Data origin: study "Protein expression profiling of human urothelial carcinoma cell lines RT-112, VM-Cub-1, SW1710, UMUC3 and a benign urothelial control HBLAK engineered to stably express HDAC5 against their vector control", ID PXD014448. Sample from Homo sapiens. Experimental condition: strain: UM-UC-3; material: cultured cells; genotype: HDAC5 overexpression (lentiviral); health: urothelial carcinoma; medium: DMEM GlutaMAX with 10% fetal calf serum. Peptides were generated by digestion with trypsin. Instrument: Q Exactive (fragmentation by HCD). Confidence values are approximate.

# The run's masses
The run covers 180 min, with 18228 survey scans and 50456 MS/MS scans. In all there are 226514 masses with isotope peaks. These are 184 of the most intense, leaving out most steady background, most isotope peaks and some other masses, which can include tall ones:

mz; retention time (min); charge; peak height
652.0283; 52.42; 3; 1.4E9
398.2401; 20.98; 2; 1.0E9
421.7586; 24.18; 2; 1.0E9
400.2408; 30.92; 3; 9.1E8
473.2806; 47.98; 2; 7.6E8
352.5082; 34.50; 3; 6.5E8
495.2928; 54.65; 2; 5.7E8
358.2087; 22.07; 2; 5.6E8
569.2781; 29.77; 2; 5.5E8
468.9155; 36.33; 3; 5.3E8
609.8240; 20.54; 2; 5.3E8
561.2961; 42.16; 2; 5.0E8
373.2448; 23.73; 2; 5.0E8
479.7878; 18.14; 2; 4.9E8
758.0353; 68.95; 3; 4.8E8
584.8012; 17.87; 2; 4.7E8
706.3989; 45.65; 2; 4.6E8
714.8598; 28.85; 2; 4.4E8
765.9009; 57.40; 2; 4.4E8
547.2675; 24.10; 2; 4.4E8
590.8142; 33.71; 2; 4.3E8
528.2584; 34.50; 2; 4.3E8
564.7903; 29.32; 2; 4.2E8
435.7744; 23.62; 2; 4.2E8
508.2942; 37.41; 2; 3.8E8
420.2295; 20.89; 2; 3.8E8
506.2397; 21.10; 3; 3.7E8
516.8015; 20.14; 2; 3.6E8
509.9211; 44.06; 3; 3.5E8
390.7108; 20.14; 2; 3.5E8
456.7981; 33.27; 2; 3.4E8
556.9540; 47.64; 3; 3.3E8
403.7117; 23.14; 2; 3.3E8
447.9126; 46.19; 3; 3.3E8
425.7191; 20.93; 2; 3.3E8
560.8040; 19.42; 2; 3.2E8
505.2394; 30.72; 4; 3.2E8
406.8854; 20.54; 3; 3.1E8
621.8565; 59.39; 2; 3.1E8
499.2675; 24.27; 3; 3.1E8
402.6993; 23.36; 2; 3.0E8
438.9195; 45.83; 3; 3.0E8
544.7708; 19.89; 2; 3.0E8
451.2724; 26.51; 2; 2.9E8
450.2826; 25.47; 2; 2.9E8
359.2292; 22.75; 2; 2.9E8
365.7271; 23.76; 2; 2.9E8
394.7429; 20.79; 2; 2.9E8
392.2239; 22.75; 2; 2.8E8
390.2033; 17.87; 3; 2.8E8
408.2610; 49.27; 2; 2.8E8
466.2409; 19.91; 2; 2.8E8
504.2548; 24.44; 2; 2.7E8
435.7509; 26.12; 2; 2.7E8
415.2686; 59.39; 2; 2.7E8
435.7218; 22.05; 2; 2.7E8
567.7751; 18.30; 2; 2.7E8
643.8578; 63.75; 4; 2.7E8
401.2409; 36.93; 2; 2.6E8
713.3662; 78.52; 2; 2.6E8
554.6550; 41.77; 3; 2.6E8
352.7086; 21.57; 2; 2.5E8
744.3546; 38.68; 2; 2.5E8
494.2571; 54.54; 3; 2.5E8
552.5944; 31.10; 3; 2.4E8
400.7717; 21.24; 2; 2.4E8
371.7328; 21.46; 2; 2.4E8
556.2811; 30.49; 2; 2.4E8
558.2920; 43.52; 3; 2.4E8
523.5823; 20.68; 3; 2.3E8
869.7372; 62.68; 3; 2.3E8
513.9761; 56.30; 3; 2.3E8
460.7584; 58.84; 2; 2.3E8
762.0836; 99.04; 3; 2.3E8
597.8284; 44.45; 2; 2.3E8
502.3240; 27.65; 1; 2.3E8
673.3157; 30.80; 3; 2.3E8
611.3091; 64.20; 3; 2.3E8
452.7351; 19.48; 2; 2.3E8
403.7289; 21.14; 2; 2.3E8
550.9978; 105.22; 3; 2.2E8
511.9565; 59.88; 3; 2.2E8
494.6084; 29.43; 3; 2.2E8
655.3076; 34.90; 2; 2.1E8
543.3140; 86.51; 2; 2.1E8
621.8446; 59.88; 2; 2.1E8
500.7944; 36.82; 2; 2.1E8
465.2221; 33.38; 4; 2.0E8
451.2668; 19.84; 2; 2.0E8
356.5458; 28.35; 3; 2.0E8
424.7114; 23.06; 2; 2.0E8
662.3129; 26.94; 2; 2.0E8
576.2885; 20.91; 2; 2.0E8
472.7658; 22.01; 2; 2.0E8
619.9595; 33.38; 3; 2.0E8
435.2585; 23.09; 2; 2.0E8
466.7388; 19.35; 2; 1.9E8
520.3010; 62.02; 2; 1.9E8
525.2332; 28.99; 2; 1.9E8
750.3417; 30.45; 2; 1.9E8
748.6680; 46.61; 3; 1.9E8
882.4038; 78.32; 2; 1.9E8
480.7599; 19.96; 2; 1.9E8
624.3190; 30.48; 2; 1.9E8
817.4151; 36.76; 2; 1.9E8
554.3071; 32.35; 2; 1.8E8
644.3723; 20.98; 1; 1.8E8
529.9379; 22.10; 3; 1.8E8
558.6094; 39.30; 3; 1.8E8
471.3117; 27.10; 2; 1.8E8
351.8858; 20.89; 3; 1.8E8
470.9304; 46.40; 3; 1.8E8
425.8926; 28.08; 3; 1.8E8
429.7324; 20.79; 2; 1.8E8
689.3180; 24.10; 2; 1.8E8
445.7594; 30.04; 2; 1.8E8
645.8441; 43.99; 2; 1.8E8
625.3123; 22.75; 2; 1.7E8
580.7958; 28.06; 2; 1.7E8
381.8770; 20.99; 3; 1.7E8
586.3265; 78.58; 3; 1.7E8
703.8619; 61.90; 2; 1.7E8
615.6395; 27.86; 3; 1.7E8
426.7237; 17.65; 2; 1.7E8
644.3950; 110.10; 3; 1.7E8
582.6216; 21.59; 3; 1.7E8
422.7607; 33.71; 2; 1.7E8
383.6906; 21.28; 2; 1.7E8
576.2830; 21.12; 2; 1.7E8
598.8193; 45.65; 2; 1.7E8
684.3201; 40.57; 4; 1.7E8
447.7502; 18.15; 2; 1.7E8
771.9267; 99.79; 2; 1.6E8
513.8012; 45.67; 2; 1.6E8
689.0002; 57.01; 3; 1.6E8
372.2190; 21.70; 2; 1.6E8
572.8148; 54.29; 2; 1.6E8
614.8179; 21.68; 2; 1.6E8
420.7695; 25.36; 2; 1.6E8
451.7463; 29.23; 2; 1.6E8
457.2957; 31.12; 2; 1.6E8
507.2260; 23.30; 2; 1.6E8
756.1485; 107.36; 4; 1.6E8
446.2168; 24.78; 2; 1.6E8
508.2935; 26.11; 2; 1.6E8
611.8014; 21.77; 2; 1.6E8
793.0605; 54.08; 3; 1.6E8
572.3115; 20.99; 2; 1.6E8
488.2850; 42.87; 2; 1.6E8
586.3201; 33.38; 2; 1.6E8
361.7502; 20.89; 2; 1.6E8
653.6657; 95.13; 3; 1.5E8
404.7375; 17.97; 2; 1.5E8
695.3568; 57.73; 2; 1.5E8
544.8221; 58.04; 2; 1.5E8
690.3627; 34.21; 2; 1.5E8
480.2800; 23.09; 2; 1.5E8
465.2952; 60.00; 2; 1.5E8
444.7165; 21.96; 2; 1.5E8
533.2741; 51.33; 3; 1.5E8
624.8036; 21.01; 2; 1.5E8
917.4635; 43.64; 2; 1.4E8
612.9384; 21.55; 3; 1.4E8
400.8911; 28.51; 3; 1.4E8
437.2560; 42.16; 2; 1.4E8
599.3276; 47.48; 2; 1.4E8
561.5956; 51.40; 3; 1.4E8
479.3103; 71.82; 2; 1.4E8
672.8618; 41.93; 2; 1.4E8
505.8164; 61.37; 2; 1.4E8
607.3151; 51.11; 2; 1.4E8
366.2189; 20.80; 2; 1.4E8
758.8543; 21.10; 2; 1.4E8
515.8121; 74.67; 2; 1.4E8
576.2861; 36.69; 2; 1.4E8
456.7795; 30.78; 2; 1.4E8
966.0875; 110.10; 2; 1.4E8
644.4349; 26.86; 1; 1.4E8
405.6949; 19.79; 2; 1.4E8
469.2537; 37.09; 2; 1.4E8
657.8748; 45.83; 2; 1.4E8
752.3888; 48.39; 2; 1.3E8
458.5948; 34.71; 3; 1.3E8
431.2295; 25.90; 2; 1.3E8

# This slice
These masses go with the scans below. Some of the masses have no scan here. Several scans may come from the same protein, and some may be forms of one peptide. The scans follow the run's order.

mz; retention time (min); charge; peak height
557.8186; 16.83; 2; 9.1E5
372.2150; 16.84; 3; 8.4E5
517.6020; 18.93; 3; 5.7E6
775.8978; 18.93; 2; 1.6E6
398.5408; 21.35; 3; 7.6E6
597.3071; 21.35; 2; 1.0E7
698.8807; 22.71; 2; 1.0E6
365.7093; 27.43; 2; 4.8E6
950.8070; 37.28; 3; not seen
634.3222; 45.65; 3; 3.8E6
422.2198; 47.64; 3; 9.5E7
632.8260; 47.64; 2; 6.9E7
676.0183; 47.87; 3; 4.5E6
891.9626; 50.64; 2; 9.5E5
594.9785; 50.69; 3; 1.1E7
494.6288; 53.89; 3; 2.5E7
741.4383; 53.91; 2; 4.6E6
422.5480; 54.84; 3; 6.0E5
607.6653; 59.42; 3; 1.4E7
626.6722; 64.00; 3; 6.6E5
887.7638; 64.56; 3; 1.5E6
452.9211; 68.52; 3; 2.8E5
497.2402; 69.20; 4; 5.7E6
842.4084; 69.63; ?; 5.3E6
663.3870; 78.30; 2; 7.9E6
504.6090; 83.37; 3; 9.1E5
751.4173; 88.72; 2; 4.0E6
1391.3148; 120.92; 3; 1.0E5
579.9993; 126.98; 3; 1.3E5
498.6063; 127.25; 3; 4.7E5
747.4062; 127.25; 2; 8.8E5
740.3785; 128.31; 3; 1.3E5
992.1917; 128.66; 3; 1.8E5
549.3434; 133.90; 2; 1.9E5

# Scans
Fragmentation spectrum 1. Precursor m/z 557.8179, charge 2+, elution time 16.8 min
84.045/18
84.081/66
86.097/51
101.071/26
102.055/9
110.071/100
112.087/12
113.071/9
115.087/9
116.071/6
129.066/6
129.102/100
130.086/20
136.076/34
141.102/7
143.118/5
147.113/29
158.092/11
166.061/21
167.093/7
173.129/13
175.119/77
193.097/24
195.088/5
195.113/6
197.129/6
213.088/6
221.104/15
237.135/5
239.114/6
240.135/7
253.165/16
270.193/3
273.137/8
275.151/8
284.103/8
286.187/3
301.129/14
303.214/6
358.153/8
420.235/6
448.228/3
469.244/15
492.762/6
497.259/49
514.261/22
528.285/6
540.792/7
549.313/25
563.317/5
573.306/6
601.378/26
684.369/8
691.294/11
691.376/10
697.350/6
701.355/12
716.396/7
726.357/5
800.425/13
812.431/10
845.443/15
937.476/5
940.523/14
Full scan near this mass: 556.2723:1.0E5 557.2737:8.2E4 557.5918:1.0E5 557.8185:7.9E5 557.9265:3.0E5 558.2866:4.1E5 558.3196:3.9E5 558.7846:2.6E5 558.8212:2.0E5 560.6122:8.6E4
Rank 1: LREDGIQKR
Estimated probability: 99%
Fragment assignments: 84.045 -> imm E-H2O; 84.081 -> imm K-NH3; 86.097 -> imm L/I; 101.071 -> imm Q; 102.055 -> imm E; 112.087 -> imm R-NH3; 158.092 -> y1-NH3; 175.119 -> y1; 253.165 -> b2-NH3; 270.193 -> b2; 286.187 -> y2-NH3; 303.214 -> y2; 492.762 -> y8-NH3++; 514.261 -> b4; 549.313 -> p-NH3++; 601.378 -> y5; 684.369 -> b6; 716.396 -> y6; 812.431 -> b7; 845.443 -> y7; 940.523 -> b8

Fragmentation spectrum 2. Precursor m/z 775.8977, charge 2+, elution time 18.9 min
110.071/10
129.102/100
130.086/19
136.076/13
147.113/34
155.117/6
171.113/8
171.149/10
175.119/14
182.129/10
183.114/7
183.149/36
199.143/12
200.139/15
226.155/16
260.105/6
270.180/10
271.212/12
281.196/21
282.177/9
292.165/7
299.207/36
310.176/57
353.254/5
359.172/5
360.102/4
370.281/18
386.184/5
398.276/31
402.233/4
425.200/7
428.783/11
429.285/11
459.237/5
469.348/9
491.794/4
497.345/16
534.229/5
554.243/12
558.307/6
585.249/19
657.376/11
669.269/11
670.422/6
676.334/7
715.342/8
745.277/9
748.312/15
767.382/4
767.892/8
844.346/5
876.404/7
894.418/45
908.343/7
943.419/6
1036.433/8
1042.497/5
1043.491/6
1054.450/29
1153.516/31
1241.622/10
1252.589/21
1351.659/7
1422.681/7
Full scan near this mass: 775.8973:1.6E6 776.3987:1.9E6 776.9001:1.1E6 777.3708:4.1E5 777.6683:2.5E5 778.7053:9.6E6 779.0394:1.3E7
Rank 1: KAVVVC(+57.02)PKDEDYK
Estimated probability: 99%
Fragment assignments: 129.102 -> y1-H2O; 130.086 -> y1-NH3; 136.076 -> imm Y; 147.113 -> y1; 171.113 -> int(AV); 171.149 -> int(VV-CO); 182.129 -> b2-H2O; 183.114 -> b2-NH3; 199.143 -> int(VV); 200.139 -> b2; 226.155 -> int(PK); 260.105 -> int(VC(+57.02)); 270.180 -> int(AVV); 271.212 -> a3; 281.196 -> b3-H2O; 282.177 -> b3-NH3; 292.165 -> y2-H2O; 299.207 -> b3; 310.176 -> y2; 359.172 -> int(VVC(+57.02)); 360.102 -> int(DED); 370.281 -> a4; 386.184 -> int(C(+57.02)PK); 398.276 -> b4; 425.200 -> y3; 469.348 -> a5; 497.345 -> b5; 554.243 -> y4; 585.249 -> int(PKDED); 657.376 -> b6; 669.269 -> y5; 676.334 -> y11++; 748.312 -> int(PKDEDY); 767.382 -> p-NH3++; 876.404 -> y7-H2O; 894.418 -> y7; 1036.433 -> y8-H2O; 1054.450 -> y8; 1153.516 -> y9; 1241.622 -> b11; 1252.589 -> y10; 1351.659 -> y11; 1422.681 -> y12

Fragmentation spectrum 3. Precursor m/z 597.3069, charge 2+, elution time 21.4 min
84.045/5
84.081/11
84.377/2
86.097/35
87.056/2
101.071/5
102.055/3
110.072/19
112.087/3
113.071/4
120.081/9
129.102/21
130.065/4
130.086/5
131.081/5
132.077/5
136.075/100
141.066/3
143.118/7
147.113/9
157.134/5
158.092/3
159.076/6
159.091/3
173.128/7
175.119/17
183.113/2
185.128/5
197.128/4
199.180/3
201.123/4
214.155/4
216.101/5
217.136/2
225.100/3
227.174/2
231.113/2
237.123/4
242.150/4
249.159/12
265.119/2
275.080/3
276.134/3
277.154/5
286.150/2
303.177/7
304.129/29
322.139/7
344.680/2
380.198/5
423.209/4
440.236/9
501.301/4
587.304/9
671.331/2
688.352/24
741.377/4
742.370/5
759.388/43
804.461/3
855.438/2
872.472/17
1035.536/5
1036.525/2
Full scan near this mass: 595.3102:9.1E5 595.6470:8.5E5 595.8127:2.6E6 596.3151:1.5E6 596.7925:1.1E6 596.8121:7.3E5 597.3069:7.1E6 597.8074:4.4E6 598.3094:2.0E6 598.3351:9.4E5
Rank 1: GTYLATFHQR
Estimated probability: 99%
Fragment assignments: 84.045 -> imm Q-NH3; 86.097 -> imm L/I; 101.071 -> imm Q; 110.072 -> imm H; 112.087 -> imm R-NH3; 120.081 -> imm F; 131.081 -> a2; 136.075 -> imm Y; 141.066 -> b2-H2O; 157.134 -> int(LA-CO); 158.092 -> y1-NH3; 159.076 -> b2; 175.119 -> y1; 185.128 -> int(LA); 237.123 -> int(TY-CO); 249.159 -> int(YL-CO); 265.119 -> int(TY); 277.154 -> int(YL); 286.150 -> y2-NH3; 303.177 -> y2; 304.129 -> b3-H2O; 322.139 -> b3; 344.680 -> y5++; 380.198 -> y6++; 423.209 -> y3-NH3; 440.236 -> y3; 587.304 -> y4; 671.331 -> y5-NH3; 688.352 -> y5; 741.377 -> y6-H2O; 759.388 -> y6; 855.438 -> y7-NH3; 872.472 -> y7; 1035.536 -> y8

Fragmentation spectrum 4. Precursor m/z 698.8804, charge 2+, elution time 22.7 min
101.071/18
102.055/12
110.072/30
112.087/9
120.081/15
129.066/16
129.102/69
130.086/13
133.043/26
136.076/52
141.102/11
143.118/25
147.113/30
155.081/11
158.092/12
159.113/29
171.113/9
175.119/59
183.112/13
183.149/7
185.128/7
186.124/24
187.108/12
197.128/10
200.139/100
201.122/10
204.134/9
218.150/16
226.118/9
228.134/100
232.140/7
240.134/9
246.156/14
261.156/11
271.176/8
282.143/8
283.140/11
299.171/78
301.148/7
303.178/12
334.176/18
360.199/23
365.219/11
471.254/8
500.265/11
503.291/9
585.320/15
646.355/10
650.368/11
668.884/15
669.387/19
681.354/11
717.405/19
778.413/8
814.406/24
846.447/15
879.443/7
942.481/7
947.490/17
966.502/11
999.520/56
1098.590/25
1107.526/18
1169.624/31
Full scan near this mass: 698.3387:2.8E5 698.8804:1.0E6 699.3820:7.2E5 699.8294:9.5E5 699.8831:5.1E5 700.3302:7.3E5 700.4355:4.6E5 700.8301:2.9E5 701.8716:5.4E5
Rank 1: NIAVGKDPLEGQR
Estimated probability: 99%
Fragment assignments: 101.071 -> imm Q; 102.055 -> imm E; 112.087 -> imm R-NH3; 143.118 -> int(AV-CO); 158.092 -> y1-NH3; 171.113 -> int(AV); 175.119 -> y1; 185.128 -> int(IA); 186.124 -> int(GK); 200.139 -> a2; 228.134 -> b2; 271.176 -> a3; 282.143 -> b3-NH3; 299.171 -> b3; 303.178 -> y2; 360.199 -> y3; 500.265 -> y9++; 585.320 -> y11++; 681.354 -> b7-NH3; 778.413 -> b8-NH3; 814.406 -> y7; 999.520 -> y9; 1098.590 -> y10; 1169.624 -> y11

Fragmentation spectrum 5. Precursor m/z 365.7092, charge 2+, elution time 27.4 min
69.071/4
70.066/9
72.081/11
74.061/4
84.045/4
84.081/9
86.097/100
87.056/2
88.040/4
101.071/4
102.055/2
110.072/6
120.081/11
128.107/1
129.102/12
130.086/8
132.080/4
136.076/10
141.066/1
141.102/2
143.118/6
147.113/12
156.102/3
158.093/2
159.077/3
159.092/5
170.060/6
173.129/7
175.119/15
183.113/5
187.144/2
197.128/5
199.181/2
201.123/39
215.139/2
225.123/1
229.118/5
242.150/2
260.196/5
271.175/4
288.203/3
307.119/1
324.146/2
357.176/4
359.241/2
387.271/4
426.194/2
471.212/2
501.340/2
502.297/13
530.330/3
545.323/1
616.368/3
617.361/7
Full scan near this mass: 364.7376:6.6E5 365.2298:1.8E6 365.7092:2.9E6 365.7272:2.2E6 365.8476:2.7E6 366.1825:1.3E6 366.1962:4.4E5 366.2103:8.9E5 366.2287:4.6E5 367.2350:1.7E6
Rank 1: not identified

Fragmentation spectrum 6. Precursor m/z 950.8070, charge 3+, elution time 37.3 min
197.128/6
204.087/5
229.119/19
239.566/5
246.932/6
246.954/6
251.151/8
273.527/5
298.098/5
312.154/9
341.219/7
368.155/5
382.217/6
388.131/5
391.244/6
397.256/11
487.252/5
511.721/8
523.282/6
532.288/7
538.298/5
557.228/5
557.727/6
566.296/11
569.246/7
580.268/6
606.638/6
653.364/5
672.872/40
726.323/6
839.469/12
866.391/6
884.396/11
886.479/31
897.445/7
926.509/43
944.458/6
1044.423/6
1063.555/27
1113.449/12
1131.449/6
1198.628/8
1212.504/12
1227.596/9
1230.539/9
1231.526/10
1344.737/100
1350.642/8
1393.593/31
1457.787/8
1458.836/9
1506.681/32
Rank 1: VETVHC(+57.02)SAC(+57.02)SVYIPALHSSVQQHLK
Estimated probability: 99%
Fragment assignments: 229.119 -> b2; 251.151 -> int(LH); 298.098 -> int(HC(+57.02)); 312.154 -> b3-H2O; 397.256 -> y3; 523.282 -> y9-H2O++; 532.288 -> y9++; 538.298 -> a5; 557.228 -> b10-H2O++; 557.727 -> b10-H2O++ iso1; 566.296 -> b5; 653.364 -> y5; 672.872 -> y12++; 726.323 -> b6; 839.469 -> y7; 866.391 -> b8-H2O; 884.396 -> b8; 926.509 -> y8; 1044.423 -> b9; 1063.555 -> y9; 1113.449 -> b10-H2O; 1131.449 -> b10; 1212.504 -> b11-H2O; 1227.596 -> b22++; 1230.539 -> b11; 1344.737 -> y12; 1393.593 -> b12; 1506.681 -> b13

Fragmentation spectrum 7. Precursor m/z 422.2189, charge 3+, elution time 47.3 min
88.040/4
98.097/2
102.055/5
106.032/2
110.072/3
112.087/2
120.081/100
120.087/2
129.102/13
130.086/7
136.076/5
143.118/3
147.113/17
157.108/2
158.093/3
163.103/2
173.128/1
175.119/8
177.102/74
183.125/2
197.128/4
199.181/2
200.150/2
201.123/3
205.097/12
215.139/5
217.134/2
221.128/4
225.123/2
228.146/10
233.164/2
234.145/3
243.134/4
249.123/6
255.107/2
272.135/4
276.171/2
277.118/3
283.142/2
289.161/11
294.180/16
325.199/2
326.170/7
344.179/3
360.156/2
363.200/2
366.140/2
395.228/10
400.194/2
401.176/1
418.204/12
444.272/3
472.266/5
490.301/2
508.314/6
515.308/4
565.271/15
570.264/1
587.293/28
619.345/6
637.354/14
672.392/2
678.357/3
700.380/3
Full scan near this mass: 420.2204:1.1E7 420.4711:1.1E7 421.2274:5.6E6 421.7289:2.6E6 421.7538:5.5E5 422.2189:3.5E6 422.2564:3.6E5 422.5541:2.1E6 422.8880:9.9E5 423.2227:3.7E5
Rank 1: RAPFDLFENR
Estimated probability: 99%
Fragment assignments: 88.040 -> imm D; 102.055 -> imm E; 112.087 -> imm R-NH3; 120.081 -> imm F; 157.108 -> y1-H2O; 158.093 -> y1-NH3; 163.103 -> b3++; 175.119 -> y1; 200.150 -> a2; 228.146 -> b2; 249.123 -> int(FE-CO); 272.135 -> y2-NH3; 277.118 -> int(FE); 283.142 -> y4++; 289.161 -> y2; 325.199 -> b3; 360.156 -> int(PFD); 400.194 -> y3-H2O; 401.176 -> y3-NH3; 418.204 -> y3; 444.272 -> a4; 472.266 -> b4; 565.271 -> y4; 570.264 -> b5-NH3; 587.293 -> b5; 678.357 -> y5; 700.380 -> b6

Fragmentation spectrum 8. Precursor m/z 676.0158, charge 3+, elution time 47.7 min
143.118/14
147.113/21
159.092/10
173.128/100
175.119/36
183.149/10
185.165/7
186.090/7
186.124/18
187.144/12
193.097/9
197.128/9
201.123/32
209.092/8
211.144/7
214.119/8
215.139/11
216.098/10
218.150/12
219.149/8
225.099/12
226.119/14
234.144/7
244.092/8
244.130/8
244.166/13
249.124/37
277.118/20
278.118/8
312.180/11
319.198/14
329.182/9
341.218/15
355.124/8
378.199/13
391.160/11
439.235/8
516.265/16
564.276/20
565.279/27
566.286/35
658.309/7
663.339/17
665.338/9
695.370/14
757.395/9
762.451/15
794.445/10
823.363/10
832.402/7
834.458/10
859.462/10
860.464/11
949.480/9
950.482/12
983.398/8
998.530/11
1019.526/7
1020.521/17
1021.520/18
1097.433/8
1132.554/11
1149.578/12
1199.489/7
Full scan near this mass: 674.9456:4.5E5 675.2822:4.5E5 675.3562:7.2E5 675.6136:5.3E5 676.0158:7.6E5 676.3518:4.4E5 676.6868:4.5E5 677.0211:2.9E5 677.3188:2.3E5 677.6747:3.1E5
Rank 1: DKVAGHSLGYGFVNYVTAK
Estimated probability: 90%
Fragment assignments: 147.113 -> y1; 201.123 -> y2-NH3; 218.150 -> y2; 226.119 -> b2-H2O; 244.130 -> b2; 319.198 -> y3; 695.370 -> y6; 794.445 -> y7; 998.530 -> y9

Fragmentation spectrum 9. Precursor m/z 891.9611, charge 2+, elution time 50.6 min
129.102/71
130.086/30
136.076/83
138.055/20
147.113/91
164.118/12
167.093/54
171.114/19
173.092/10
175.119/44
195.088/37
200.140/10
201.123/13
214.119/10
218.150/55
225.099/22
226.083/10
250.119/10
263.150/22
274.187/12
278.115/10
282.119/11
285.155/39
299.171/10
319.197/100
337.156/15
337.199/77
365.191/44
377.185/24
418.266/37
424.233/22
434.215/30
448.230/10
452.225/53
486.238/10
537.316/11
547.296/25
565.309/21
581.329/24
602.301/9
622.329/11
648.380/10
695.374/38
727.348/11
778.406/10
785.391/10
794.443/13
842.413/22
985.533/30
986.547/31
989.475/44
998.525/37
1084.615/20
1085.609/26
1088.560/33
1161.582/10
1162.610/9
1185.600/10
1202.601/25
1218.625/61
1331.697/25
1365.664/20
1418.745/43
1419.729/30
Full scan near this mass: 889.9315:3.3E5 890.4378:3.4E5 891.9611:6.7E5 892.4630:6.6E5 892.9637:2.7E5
Compared with scan 8, the neutral mass is about 243.12 Da lighter. The peaks in common include scan 8's y1, y2, y3, y6, y7 and y9.
Rank 1: VAGHSLGYGFVNYVTAK
Estimated probability: 99%
Fragment assignments: 129.102 -> y1-H2O; 130.086 -> y1-NH3; 136.076 -> imm Y; 147.113 -> y1; 167.093 -> int(GH-CO); 171.114 -> b2; 173.092 -> int(TA); 195.088 -> int(GH); 200.140 -> a3; 201.123 -> y2-NH3; 214.119 -> int(VN); 218.150 -> y2; 225.099 -> int(HS); 250.119 -> int(NY-CO); 278.115 -> int(NY); 282.119 -> int(GHS); 319.197 -> y3; 337.199 -> a4; 365.191 -> b4; 377.185 -> int(VNY); 418.266 -> y4; 424.233 -> a5; 434.215 -> b5-H2O; 452.225 -> b5; 486.238 -> b10-H2O++; 537.316 -> a6; 547.296 -> b6-H2O; 565.309 -> b6; 581.329 -> y5; 622.329 -> b7; 695.374 -> y6; 778.406 -> y14++; 785.391 -> b8; 794.443 -> y7; 842.413 -> b9; 989.475 -> b10; 998.525 -> y9; 1088.560 -> b11; 1161.582 -> y10; 1202.601 -> b12; 1218.625 -> y11; 1331.697 -> y12; 1365.664 -> b13; 1418.745 -> y13

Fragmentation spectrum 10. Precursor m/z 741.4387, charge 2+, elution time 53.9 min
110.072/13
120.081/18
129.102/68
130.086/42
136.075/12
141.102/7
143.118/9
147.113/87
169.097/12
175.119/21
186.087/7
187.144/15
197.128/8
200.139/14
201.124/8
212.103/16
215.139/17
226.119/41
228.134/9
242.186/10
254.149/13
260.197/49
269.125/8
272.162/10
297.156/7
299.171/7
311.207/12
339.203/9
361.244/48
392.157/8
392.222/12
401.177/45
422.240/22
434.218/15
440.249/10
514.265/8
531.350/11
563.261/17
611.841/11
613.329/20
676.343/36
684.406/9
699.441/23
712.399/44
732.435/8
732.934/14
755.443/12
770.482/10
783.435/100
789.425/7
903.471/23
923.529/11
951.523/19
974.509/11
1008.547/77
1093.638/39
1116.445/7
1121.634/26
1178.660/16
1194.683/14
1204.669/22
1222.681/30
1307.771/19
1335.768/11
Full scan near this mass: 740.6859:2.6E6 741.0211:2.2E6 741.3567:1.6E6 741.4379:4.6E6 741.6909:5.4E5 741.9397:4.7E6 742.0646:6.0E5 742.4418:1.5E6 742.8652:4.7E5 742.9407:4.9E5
Rank 1: REDLVVAPAGITLK
Estimated probability: 99%
Fragment assignments: 129.102 -> y1-H2O; 130.086 -> y1-NH3; 141.102 -> int(AP-CO); 147.113 -> y1; 169.097 -> int(AP); 187.144 -> int(IT-CO); 197.128 -> int(IT-H2O); 215.139 -> int(IT); 226.119 -> int(PAG); 242.186 -> y2-H2O; 254.149 -> int(GIT-H2O); 260.197 -> y2; 269.125 -> b2-NH3; 272.162 -> int(GIT); 297.156 -> int(APAG); 339.203 -> int(VAPA); 361.244 -> y3; 392.222 -> b7++; 401.177 -> b3; 440.249 -> int(PAGIT); 514.265 -> b4; 531.350 -> y5; 611.841 -> b12++; 613.329 -> b5; 684.406 -> a6; 699.441 -> y7; 712.399 -> b6; 732.435 -> p-H2O++; 732.934 -> p-H2O++ iso1; 755.443 -> a7; 770.482 -> y8; 783.435 -> b7; 923.529 -> a9; 951.523 -> b9; 1008.547 -> b10; 1093.638 -> a11; 1121.634 -> b11; 1194.683 -> a12; 1204.669 -> b12-H2O; 1222.681 -> b12; 1307.771 -> a13; 1335.768 -> b13

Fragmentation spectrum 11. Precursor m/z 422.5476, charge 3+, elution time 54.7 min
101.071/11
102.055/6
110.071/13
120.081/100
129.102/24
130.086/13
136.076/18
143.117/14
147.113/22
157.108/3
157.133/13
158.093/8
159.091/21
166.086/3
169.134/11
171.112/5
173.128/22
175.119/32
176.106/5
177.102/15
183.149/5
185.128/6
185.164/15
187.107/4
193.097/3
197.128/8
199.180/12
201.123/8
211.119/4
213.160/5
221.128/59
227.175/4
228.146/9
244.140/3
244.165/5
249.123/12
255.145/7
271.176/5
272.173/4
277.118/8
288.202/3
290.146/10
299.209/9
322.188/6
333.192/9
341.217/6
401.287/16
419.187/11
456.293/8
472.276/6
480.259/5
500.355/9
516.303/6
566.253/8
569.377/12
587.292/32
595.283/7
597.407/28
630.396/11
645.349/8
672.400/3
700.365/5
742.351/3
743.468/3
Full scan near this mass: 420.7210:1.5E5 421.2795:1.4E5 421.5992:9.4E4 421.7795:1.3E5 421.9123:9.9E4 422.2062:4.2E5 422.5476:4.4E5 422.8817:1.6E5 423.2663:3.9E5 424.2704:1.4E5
Against scan 7, this peptide measures about 0.99 Da heavier. The peaks in common include scan 7's b2, b5, b6 and y1. Moved by the same mass: that scan's y2 to 290.146, y3 to 419.187, y4 to 566.253.
Rank 1: RAPFDLFEN(+0.98)R
Estimated probability: 99%
Fragment assignments: 102.055 -> imm E; 120.081 -> imm F; 157.108 -> y1-H2O; 158.093 -> y1-NH3; 175.119 -> y1; 211.119 -> b2-NH3; 228.146 -> b2; 290.146 -> y2; 419.187 -> y3; 566.253 -> y4; 587.292 -> b5; 700.365 -> b6

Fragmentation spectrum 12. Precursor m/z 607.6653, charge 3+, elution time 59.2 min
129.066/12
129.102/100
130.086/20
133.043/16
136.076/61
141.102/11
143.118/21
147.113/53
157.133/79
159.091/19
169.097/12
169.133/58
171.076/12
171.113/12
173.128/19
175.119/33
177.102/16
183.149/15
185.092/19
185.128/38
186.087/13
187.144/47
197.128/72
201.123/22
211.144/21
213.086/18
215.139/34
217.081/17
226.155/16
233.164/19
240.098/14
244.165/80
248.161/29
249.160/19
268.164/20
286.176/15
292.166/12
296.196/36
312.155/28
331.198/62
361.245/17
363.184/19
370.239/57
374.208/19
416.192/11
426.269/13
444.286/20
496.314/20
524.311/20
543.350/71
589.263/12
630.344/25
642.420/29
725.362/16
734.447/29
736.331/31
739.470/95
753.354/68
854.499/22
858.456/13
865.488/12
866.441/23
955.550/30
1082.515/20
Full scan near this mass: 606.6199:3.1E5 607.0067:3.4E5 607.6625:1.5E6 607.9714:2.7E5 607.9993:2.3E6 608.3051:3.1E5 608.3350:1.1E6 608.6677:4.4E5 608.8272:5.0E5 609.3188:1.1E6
Rank 1: KYEQGFITDPVVLSPK
Estimated probability: 99%
Fragment assignments: 129.102 -> y1-H2O; 130.086 -> y1-NH3; 136.076 -> imm Y; 147.113 -> y1; 169.133 -> int(PV-CO); 173.128 -> int(LS-CO); 185.092 -> int(SP); 186.087 -> int(QG); 187.144 -> int(IT-CO); 197.128 -> int(PV); 201.123 -> int(LS); 213.086 -> int(DP); 215.139 -> int(IT); 217.081 -> int(TD); 226.155 -> y2-H2O; 244.165 -> y2; 292.166 -> b2; 296.196 -> int(PVV); 312.155 -> int(DPV); 331.198 -> y3; 370.239 -> y7++; 426.269 -> y4-H2O; 444.286 -> y4; 496.314 -> int(PVVLS); 543.350 -> y5; 589.263 -> b5-NH3; 642.420 -> y6; 725.362 -> a6; 736.331 -> b6-NH3; 739.470 -> y7; 753.354 -> b6; 854.499 -> y8; 866.441 -> b7; 955.550 -> y9; 1082.515 -> b9

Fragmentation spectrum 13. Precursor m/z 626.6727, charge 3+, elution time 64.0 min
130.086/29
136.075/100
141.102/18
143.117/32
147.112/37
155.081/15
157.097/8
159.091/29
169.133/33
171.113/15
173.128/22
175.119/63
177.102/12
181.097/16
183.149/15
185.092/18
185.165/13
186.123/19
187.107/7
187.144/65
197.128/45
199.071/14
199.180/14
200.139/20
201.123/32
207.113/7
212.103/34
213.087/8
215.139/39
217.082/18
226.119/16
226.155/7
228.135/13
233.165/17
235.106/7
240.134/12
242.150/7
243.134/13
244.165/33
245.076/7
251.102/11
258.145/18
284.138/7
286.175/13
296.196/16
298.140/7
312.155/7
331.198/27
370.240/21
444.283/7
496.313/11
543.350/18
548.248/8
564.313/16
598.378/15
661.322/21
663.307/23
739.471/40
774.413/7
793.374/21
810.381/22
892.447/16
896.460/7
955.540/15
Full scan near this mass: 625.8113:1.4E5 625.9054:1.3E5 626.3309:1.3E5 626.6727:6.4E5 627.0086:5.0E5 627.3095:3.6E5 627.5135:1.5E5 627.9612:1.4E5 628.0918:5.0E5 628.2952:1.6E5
Against scan 12, this peptide measures about 57.02 Da heavier. Recurring here: scan 12's y1, y2, y3, y4, y5, y7, y7++ and y9. Moved by the same mass: scan 12's b6 to 810.381.
Rank 1: (+57.02)-KYEQGFITDPVVLSPK
Estimated probability: 75%
Close rivals: K(+57.02)YEQGFITDPVVLSPK (prob. 10%)
Too few site-determining ions to place the modification firmly.
Fragment assignments under the best match: 130.086 -> y1-NH3; 136.075 -> imm Y; 147.112 -> y1; 157.097 -> y3-H2O++; 186.123 -> b1; 226.155 -> y2-H2O; 244.165 -> y2; 296.196 -> int(PVV); 312.155 -> int(DPV); 331.198 -> y3; 370.240 -> y7++; 444.283 -> y4; 496.313 -> int(PVVLS); 543.350 -> y5; 663.307 -> b5; 739.471 -> y7; 774.413 -> b13++; 810.381 -> b6; 955.540 -> y9

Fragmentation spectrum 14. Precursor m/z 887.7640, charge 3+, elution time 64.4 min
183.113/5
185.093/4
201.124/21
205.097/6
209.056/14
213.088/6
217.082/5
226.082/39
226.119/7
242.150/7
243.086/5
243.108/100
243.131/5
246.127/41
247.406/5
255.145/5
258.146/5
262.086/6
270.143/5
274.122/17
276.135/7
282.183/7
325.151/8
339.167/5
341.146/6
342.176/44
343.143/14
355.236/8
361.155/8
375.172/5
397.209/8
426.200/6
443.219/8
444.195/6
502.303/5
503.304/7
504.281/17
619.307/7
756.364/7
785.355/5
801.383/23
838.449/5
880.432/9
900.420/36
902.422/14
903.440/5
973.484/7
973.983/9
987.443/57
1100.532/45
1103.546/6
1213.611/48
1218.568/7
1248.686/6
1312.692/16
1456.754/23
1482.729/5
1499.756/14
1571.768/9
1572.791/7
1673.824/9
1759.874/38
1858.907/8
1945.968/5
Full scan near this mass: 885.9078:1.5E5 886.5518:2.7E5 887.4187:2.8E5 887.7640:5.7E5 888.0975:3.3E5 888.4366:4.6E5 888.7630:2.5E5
Rank 1: NQVTC(+57.02)LSVSTDGSVLLSGSHDETVR
Estimated probability: 99%
Fragment assignments: 183.113 -> int(VT-H2O); 201.124 -> int(VT); 217.082 -> int(TD); 226.082 -> b2-NH3; 243.108 -> b2; 246.127 -> int(C(+57.02)L-CO); 258.146 -> int(LSG); 262.086 -> int(TC(+57.02)); 274.122 -> int(C(+57.02)L); 325.151 -> b3-NH3; 342.176 -> b3; 343.143 -> int(VTC(+57.02)-H2O); 361.155 -> int(VTC(+57.02)); 375.172 -> int(TC(+57.02)L); 426.200 -> b4-NH3; 443.219 -> b4; 504.281 -> y4; 619.307 -> y5; 756.364 -> y6; 785.355 -> b7-H2O; 880.432 -> y17++; 900.420 -> y8; 973.484 -> y19++; 973.983 -> y19++ iso1; 987.443 -> y9; 1100.532 -> y10; 1213.611 -> y11; 1312.692 -> y12; 1456.754 -> y14; 1571.768 -> y15; 1759.874 -> y17; 1858.907 -> y18; 1945.968 -> y19

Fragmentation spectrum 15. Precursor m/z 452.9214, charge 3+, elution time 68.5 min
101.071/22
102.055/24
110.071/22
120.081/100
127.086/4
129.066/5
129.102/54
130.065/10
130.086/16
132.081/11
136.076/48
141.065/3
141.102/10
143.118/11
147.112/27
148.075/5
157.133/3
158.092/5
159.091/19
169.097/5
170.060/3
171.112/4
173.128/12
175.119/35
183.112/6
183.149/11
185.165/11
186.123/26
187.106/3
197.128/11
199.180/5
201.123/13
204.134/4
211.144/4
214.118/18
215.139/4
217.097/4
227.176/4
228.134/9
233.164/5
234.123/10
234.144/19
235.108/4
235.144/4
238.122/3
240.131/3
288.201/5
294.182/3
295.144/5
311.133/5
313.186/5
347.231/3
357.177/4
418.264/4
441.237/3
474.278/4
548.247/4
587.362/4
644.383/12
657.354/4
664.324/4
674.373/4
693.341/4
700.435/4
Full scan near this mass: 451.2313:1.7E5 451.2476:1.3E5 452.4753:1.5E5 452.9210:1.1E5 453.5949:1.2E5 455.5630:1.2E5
Rank 1: (+57.02)-GVVQELQQAISK
Estimated probability: 75%
Fragment assignments: 101.071 -> imm Q; 102.055 -> imm E; 129.102 -> y1-H2O; 130.086 -> y1-NH3; 147.112 -> y1; 186.123 -> a2; 201.123 -> y4-NH3++; 214.118 -> b2; 234.144 -> y2; 313.186 -> b3; 347.231 -> y3; 357.177 -> int(VQE); 418.264 -> y4; 657.354 -> y6-NH3

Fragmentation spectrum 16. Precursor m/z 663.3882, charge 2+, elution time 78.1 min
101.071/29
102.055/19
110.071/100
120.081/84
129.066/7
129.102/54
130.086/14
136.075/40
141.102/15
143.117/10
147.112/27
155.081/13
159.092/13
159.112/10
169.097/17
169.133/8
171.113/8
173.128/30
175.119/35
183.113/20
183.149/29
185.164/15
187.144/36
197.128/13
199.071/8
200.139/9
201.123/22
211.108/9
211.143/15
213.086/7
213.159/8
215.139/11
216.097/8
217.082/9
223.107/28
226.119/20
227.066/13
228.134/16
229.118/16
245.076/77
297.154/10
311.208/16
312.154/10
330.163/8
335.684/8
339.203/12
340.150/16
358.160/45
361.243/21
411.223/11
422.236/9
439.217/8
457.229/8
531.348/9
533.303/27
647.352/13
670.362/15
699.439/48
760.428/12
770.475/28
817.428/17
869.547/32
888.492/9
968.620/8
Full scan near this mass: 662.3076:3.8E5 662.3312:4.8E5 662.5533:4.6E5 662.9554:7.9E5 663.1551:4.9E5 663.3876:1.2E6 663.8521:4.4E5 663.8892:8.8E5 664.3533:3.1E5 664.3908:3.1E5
Compared with scan 10, this peptide measures about 156.10 Da lighter. Shared peaks include scan 10's y1, y3, y5, y7 and y8. Moved by the same mass: scan 10's b3 to 245.076 (b2 here), b4 to 358.160 (b3 here), b5 to 457.229 (b4 here).
Rank 1: EDLVVAPAGITLK
Estimated probability: 99%
Fragment assignments: 102.055 -> a1; 129.102 -> y1-H2O; 130.086 -> y1-NH3; 147.112 -> y1; 217.082 -> a2; 226.119 -> int(PAG); 227.066 -> b2-H2O; 245.076 -> b2; 297.154 -> int(APAG); 330.163 -> a3; 339.203 -> int(VAPA); 340.150 -> b3-H2O; 358.160 -> b3; 361.243 -> y3; 439.217 -> b4-H2O; 457.229 -> b4; 531.348 -> y5; 699.439 -> y7; 770.475 -> y8; 869.547 -> y9; 968.620 -> y10

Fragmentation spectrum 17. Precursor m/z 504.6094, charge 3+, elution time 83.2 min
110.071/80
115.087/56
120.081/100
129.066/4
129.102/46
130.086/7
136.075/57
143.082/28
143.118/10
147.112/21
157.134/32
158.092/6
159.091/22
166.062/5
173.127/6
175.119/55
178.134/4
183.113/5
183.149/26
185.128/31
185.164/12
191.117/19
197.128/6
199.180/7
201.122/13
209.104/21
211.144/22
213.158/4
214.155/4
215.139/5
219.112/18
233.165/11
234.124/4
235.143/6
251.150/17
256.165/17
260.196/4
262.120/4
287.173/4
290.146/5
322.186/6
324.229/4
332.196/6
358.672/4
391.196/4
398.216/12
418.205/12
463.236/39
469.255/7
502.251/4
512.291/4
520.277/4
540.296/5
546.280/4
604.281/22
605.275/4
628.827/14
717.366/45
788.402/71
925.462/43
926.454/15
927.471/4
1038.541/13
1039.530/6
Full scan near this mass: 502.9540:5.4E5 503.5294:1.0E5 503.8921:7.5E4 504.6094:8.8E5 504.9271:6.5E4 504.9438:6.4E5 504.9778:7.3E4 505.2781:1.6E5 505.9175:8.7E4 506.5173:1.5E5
Rank 1: AAIAFLHALWQDR
Estimated probability: 99%
Fragment assignments: 110.071 -> imm H; 115.087 -> a2; 120.081 -> imm F; 143.082 -> b2; 157.134 -> int(AI-CO); 158.092 -> y1-NH3; 159.091 -> imm W; 175.119 -> y1; 185.128 -> int(AI); 191.117 -> int(AF-CO); 209.104 -> int(HA); 219.112 -> int(AF); 251.150 -> int(LH); 256.165 -> b3; 290.146 -> y2; 322.186 -> int(LHA); 332.196 -> int(IAF); 398.216 -> int(FLH); 418.205 -> y3; 463.236 -> y7++; 469.255 -> int(AFLH); 604.281 -> y4; 628.827 -> y10++; 717.366 -> y5; 788.402 -> y6; 925.462 -> y7; 1038.541 -> y8

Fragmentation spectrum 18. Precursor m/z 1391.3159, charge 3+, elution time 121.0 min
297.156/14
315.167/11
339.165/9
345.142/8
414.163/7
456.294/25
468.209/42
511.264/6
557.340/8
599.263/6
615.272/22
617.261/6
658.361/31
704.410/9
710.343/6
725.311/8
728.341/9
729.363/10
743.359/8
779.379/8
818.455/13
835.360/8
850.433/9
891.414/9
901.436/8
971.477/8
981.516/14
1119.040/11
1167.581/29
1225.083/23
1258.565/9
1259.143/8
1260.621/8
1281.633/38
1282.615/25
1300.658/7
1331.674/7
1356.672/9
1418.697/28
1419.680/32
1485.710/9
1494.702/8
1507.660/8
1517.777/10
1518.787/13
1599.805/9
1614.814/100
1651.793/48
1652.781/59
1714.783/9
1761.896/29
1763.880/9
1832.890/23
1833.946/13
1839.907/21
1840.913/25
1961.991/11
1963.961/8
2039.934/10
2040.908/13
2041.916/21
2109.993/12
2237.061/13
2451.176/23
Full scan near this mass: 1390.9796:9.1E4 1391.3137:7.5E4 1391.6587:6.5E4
Rank 1: GGVTENTSYYIFTQC(+57.02)PDGAFEAFPVHNWYNFTPLAR with an M+2 precursor
Estimated probability: 80%
Close rivals: GGVTEN(+0.98)TSYYIFTQC(+57.02)PDGAFEAFPVHNWYNFTPLAR with an M+1 precursor (prob. 5%)
The 1 Da shift has two readings: isotope or deamidation.
Fragment assignments under the best match: 297.156 -> b4-H2O; 315.167 -> b4; 345.142 -> int(TEN); 414.163 -> int(SYY); 456.294 -> y4; 557.340 -> y5; 617.261 -> int(PDGAFE); 704.410 -> y6; 818.455 -> y7; 981.516 -> y8; 1119.040 -> y19++; 1167.581 -> y9; 1225.083 -> y21++; 1281.633 -> y10; 1418.697 -> y11; 1419.680 -> y24++; 1517.777 -> y12; 1518.787 -> y12 iso1; 1614.814 -> y13; 1761.896 -> y14; 1832.890 -> y15; 1961.991 -> y16; 2237.061 -> y19

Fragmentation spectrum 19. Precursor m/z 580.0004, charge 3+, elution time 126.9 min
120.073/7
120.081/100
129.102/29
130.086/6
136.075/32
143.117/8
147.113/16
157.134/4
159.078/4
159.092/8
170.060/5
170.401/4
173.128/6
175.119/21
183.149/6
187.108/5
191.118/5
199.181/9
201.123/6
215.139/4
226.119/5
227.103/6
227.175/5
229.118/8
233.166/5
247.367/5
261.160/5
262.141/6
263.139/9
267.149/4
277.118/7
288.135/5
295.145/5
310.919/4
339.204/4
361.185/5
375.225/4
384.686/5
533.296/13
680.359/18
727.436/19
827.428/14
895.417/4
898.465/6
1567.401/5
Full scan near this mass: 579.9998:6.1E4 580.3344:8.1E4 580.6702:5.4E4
Rank 1: KSVLEGIIAFFSALDK
Estimated probability: 99%
Fragment assignments: 120.081 -> imm F; 129.102 -> y1-H2O; 130.086 -> y1-NH3; 147.113 -> y1; 159.078 -> int(SA); 187.108 -> int(SV); 199.181 -> int(II-CO); 201.123 -> int(LD-CO); 227.175 -> int(II); 229.118 -> int(LD); 262.141 -> y2; 267.149 -> y5++; 295.145 -> int(FF); 375.225 -> y3; 533.296 -> y5; 680.359 -> y6; 727.436 -> b7; 827.428 -> y7; 898.465 -> y8

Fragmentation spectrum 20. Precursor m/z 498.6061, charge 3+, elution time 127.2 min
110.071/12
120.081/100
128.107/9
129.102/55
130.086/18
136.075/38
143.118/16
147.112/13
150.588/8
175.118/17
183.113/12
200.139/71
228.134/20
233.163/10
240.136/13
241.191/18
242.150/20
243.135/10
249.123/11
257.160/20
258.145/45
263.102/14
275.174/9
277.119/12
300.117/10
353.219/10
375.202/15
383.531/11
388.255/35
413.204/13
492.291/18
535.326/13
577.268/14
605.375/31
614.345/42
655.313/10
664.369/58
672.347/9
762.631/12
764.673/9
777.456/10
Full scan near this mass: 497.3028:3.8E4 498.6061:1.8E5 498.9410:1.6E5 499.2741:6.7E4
Rank 1: NLFDNLIEFLQK
Estimated probability: 99%
Fragment assignments: 120.081 -> imm F; 129.102 -> y1-H2O; 130.086 -> y1-NH3; 147.112 -> y1; 200.139 -> a2; 228.134 -> b2; 242.150 -> int(LQ); 243.135 -> int(IE); 249.123 -> int(EF-CO); 257.160 -> y2-H2O; 258.145 -> y2-NH3; 263.102 -> int(FD); 275.174 -> y2; 277.119 -> int(EF); 375.202 -> b3; 388.255 -> y3; 535.326 -> y4; 664.369 -> y5; 777.456 -> y6

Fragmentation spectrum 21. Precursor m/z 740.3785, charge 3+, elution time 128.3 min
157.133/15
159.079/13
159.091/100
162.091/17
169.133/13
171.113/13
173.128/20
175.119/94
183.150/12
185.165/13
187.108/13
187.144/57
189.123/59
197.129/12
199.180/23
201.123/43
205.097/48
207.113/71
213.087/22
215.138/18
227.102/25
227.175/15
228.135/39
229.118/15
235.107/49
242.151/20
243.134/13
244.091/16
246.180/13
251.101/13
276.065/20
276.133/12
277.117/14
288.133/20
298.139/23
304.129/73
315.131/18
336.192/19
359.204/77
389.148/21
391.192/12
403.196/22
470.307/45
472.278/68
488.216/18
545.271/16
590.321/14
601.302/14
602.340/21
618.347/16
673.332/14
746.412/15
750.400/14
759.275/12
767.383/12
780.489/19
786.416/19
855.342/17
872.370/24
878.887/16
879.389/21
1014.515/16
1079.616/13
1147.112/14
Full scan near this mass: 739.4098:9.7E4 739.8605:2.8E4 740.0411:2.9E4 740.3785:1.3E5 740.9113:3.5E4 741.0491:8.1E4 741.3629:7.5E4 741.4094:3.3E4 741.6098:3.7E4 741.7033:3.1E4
Rank 1: DC(+57.02)LVLVWSLC(+57.02)SVLQADPSR with an M+1 precursor
Estimated probability: 99%
Fragment assignments: 159.091 -> imm W; 175.119 -> y1; 276.065 -> b2; 315.131 -> int(QAD); 359.204 -> y3; 389.148 -> b3; 488.216 -> b4; 545.271 -> y5; 601.302 -> b5; 673.332 -> y6; 786.416 -> y7

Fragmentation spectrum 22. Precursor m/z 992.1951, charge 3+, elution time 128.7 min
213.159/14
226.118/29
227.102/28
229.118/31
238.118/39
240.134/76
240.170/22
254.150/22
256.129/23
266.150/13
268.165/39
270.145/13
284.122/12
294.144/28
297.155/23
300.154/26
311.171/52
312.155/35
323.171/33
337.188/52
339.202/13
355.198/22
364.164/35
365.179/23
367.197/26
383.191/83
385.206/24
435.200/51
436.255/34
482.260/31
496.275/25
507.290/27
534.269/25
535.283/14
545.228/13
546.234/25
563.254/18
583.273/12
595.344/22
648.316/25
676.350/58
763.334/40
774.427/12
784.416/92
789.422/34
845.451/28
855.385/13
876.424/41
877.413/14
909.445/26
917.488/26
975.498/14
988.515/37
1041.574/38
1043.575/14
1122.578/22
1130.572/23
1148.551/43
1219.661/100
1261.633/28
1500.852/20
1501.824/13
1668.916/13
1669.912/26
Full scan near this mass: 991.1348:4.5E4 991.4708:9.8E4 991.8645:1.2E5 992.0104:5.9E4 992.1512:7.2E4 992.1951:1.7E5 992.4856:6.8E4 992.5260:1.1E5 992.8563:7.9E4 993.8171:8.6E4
Rank 1: EVAVTLIYQLAEGPEVIC(+57.02)AQILQGC(+57.02)AK with an M+1 precursor
Estimated probability: 85%
Fragment assignments: 229.118 -> b2; 284.122 -> int(EGP); 300.154 -> b3; 383.191 -> int(GPEV); 435.200 -> y4; 482.260 -> b5-H2O; 546.234 -> y5-NH3; 563.254 -> y5; 595.344 -> b6-H2O; 676.350 -> y6; 789.422 -> y7; 917.488 -> y8; 988.515 -> y9; 1148.551 -> y10; 1261.633 -> y11

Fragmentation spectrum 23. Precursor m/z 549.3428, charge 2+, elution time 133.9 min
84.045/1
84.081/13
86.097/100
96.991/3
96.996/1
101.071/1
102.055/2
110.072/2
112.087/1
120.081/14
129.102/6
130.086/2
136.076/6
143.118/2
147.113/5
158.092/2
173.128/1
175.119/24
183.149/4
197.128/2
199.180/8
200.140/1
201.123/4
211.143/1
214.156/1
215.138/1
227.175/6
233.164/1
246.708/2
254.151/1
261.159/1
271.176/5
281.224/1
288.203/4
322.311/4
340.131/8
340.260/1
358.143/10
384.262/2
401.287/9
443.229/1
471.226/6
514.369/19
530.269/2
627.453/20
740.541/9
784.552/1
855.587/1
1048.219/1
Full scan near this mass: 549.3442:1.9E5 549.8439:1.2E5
Rank 1: C(+39.99)TLLLILLR
Estimated probability: 70%
Fragment assignments: 86.097 -> imm L/I; 112.087 -> imm R-NH3; 158.092 -> y1-NH3; 175.119 -> y1; 197.128 -> int(TL-H2O); 199.180 -> int(LL-CO); 215.138 -> int(TL); 227.175 -> int(LL); 271.176 -> y2-NH3; 288.203 -> y2; 340.131 -> b3-H2O; 340.260 -> int(LLL); 358.143 -> b3; 384.262 -> y3-NH3; 401.287 -> y3; 443.229 -> a4; 471.226 -> b4; 514.369 -> y4; 627.453 -> y5; 740.541 -> y6

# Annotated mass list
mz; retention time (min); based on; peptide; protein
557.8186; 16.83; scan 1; LREDGIQKR; AIP
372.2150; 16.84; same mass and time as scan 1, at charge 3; LREDGIQKR; AIP
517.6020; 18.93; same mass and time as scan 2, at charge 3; KAVVVC(+57.02)PKDEDYK; HNRNPU
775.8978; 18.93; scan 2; KAVVVC(+57.02)PKDEDYK; HNRNPU
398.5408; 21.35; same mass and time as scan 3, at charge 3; GTYLATFHQR; EIF3B
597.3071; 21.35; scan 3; GTYLATFHQR; EIF3B
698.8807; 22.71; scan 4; NIAVGKDPLEGQR; AIP
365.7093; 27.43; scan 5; unknown; -
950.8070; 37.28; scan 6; VETVHC(+57.02)SAC(+57.02)SVYIPALHSSVQQHLK; ZNF326
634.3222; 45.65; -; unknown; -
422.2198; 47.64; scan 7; RAPFDLFENR; HSP90AA1
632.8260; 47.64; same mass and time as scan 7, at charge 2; RAPFDLFENR; HSP90AA1
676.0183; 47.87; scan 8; DKVAGHSLGYGFVNYVTAK; ELAVL1
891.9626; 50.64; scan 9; VAGHSLGYGFVNYVTAK; ELAVL1
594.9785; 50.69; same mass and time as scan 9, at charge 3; VAGHSLGYGFVNYVTAK; ELAVL1
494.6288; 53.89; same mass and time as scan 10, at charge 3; REDLVVAPAGITLK; IMPDH2
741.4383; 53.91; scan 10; REDLVVAPAGITLK; IMPDH2
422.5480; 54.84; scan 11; RAPFDLFEN(+0.98)R; HSP90AA1
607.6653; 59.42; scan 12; KYEQGFITDPVVLSPK; IMPDH2
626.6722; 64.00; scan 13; (+57.02)-KYEQGFITDPVVLSPK (site uncertain); IMPDH2
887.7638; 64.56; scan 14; NQVTC(+57.02)LSVSTDGSVLLSGSHDETVR; WDR18
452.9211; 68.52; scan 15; (+57.02)-GVVQELQQAISK (uncertain); EEF1D, if the peptide is right
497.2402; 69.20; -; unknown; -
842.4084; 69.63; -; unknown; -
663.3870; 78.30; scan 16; EDLVVAPAGITLK; IMPDH2
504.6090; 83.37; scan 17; AAIAFLHALWQDR; NUP188
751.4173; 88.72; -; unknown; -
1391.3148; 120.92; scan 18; GGVTENTSYYIFTQC(+57.02)PDGAFEAFPVHNWYNFTPLAR with an M+2 precursor (uncertain); GTF2F1
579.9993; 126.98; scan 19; KSVLEGIIAFFSALDK; FANCI
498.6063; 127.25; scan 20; NLFDNLIEFLQK; ORC3
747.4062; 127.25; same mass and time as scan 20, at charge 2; NLFDNLIEFLQK; ORC3
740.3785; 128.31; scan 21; DC(+57.02)LVLVWSLC(+57.02)SVLQADPSR with an M+1 precursor; WDR18
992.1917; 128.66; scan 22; EVAVTLIYQLAEGPEVIC(+57.02)AQILQGC(+57.02)AK with an M+1 precursor; NCAPD2
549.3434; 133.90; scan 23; C(+39.99)TLLLILLR (uncertain); NUP188, if the peptide is right

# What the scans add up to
- Scans 1 and 4: 2 peptides of AH receptor-interacting protein (AIP, O00170). These scans cover residues 8-16 and 107-119 of its 330 residues.
- Scans 8 and 9: 2 peptides of ELAV-like protein 1 (ELAVL1, Q15717). These scans cover residues 54-72 of its 326 residues.
- Scans 10, 12, 13 and 16: 3 peptides of Inosine-5'-monophosphate dehydrogenase 2 (IMPDH2, P12268). These scans cover residues 109-124 and 182-195 of its 514 residues.
- Scans 14 and 21: 2 peptides of WD repeat-containing protein 18 (WDR18, Q9BV38). These scans cover residues 142-160 and 270-294 of its 432 residues.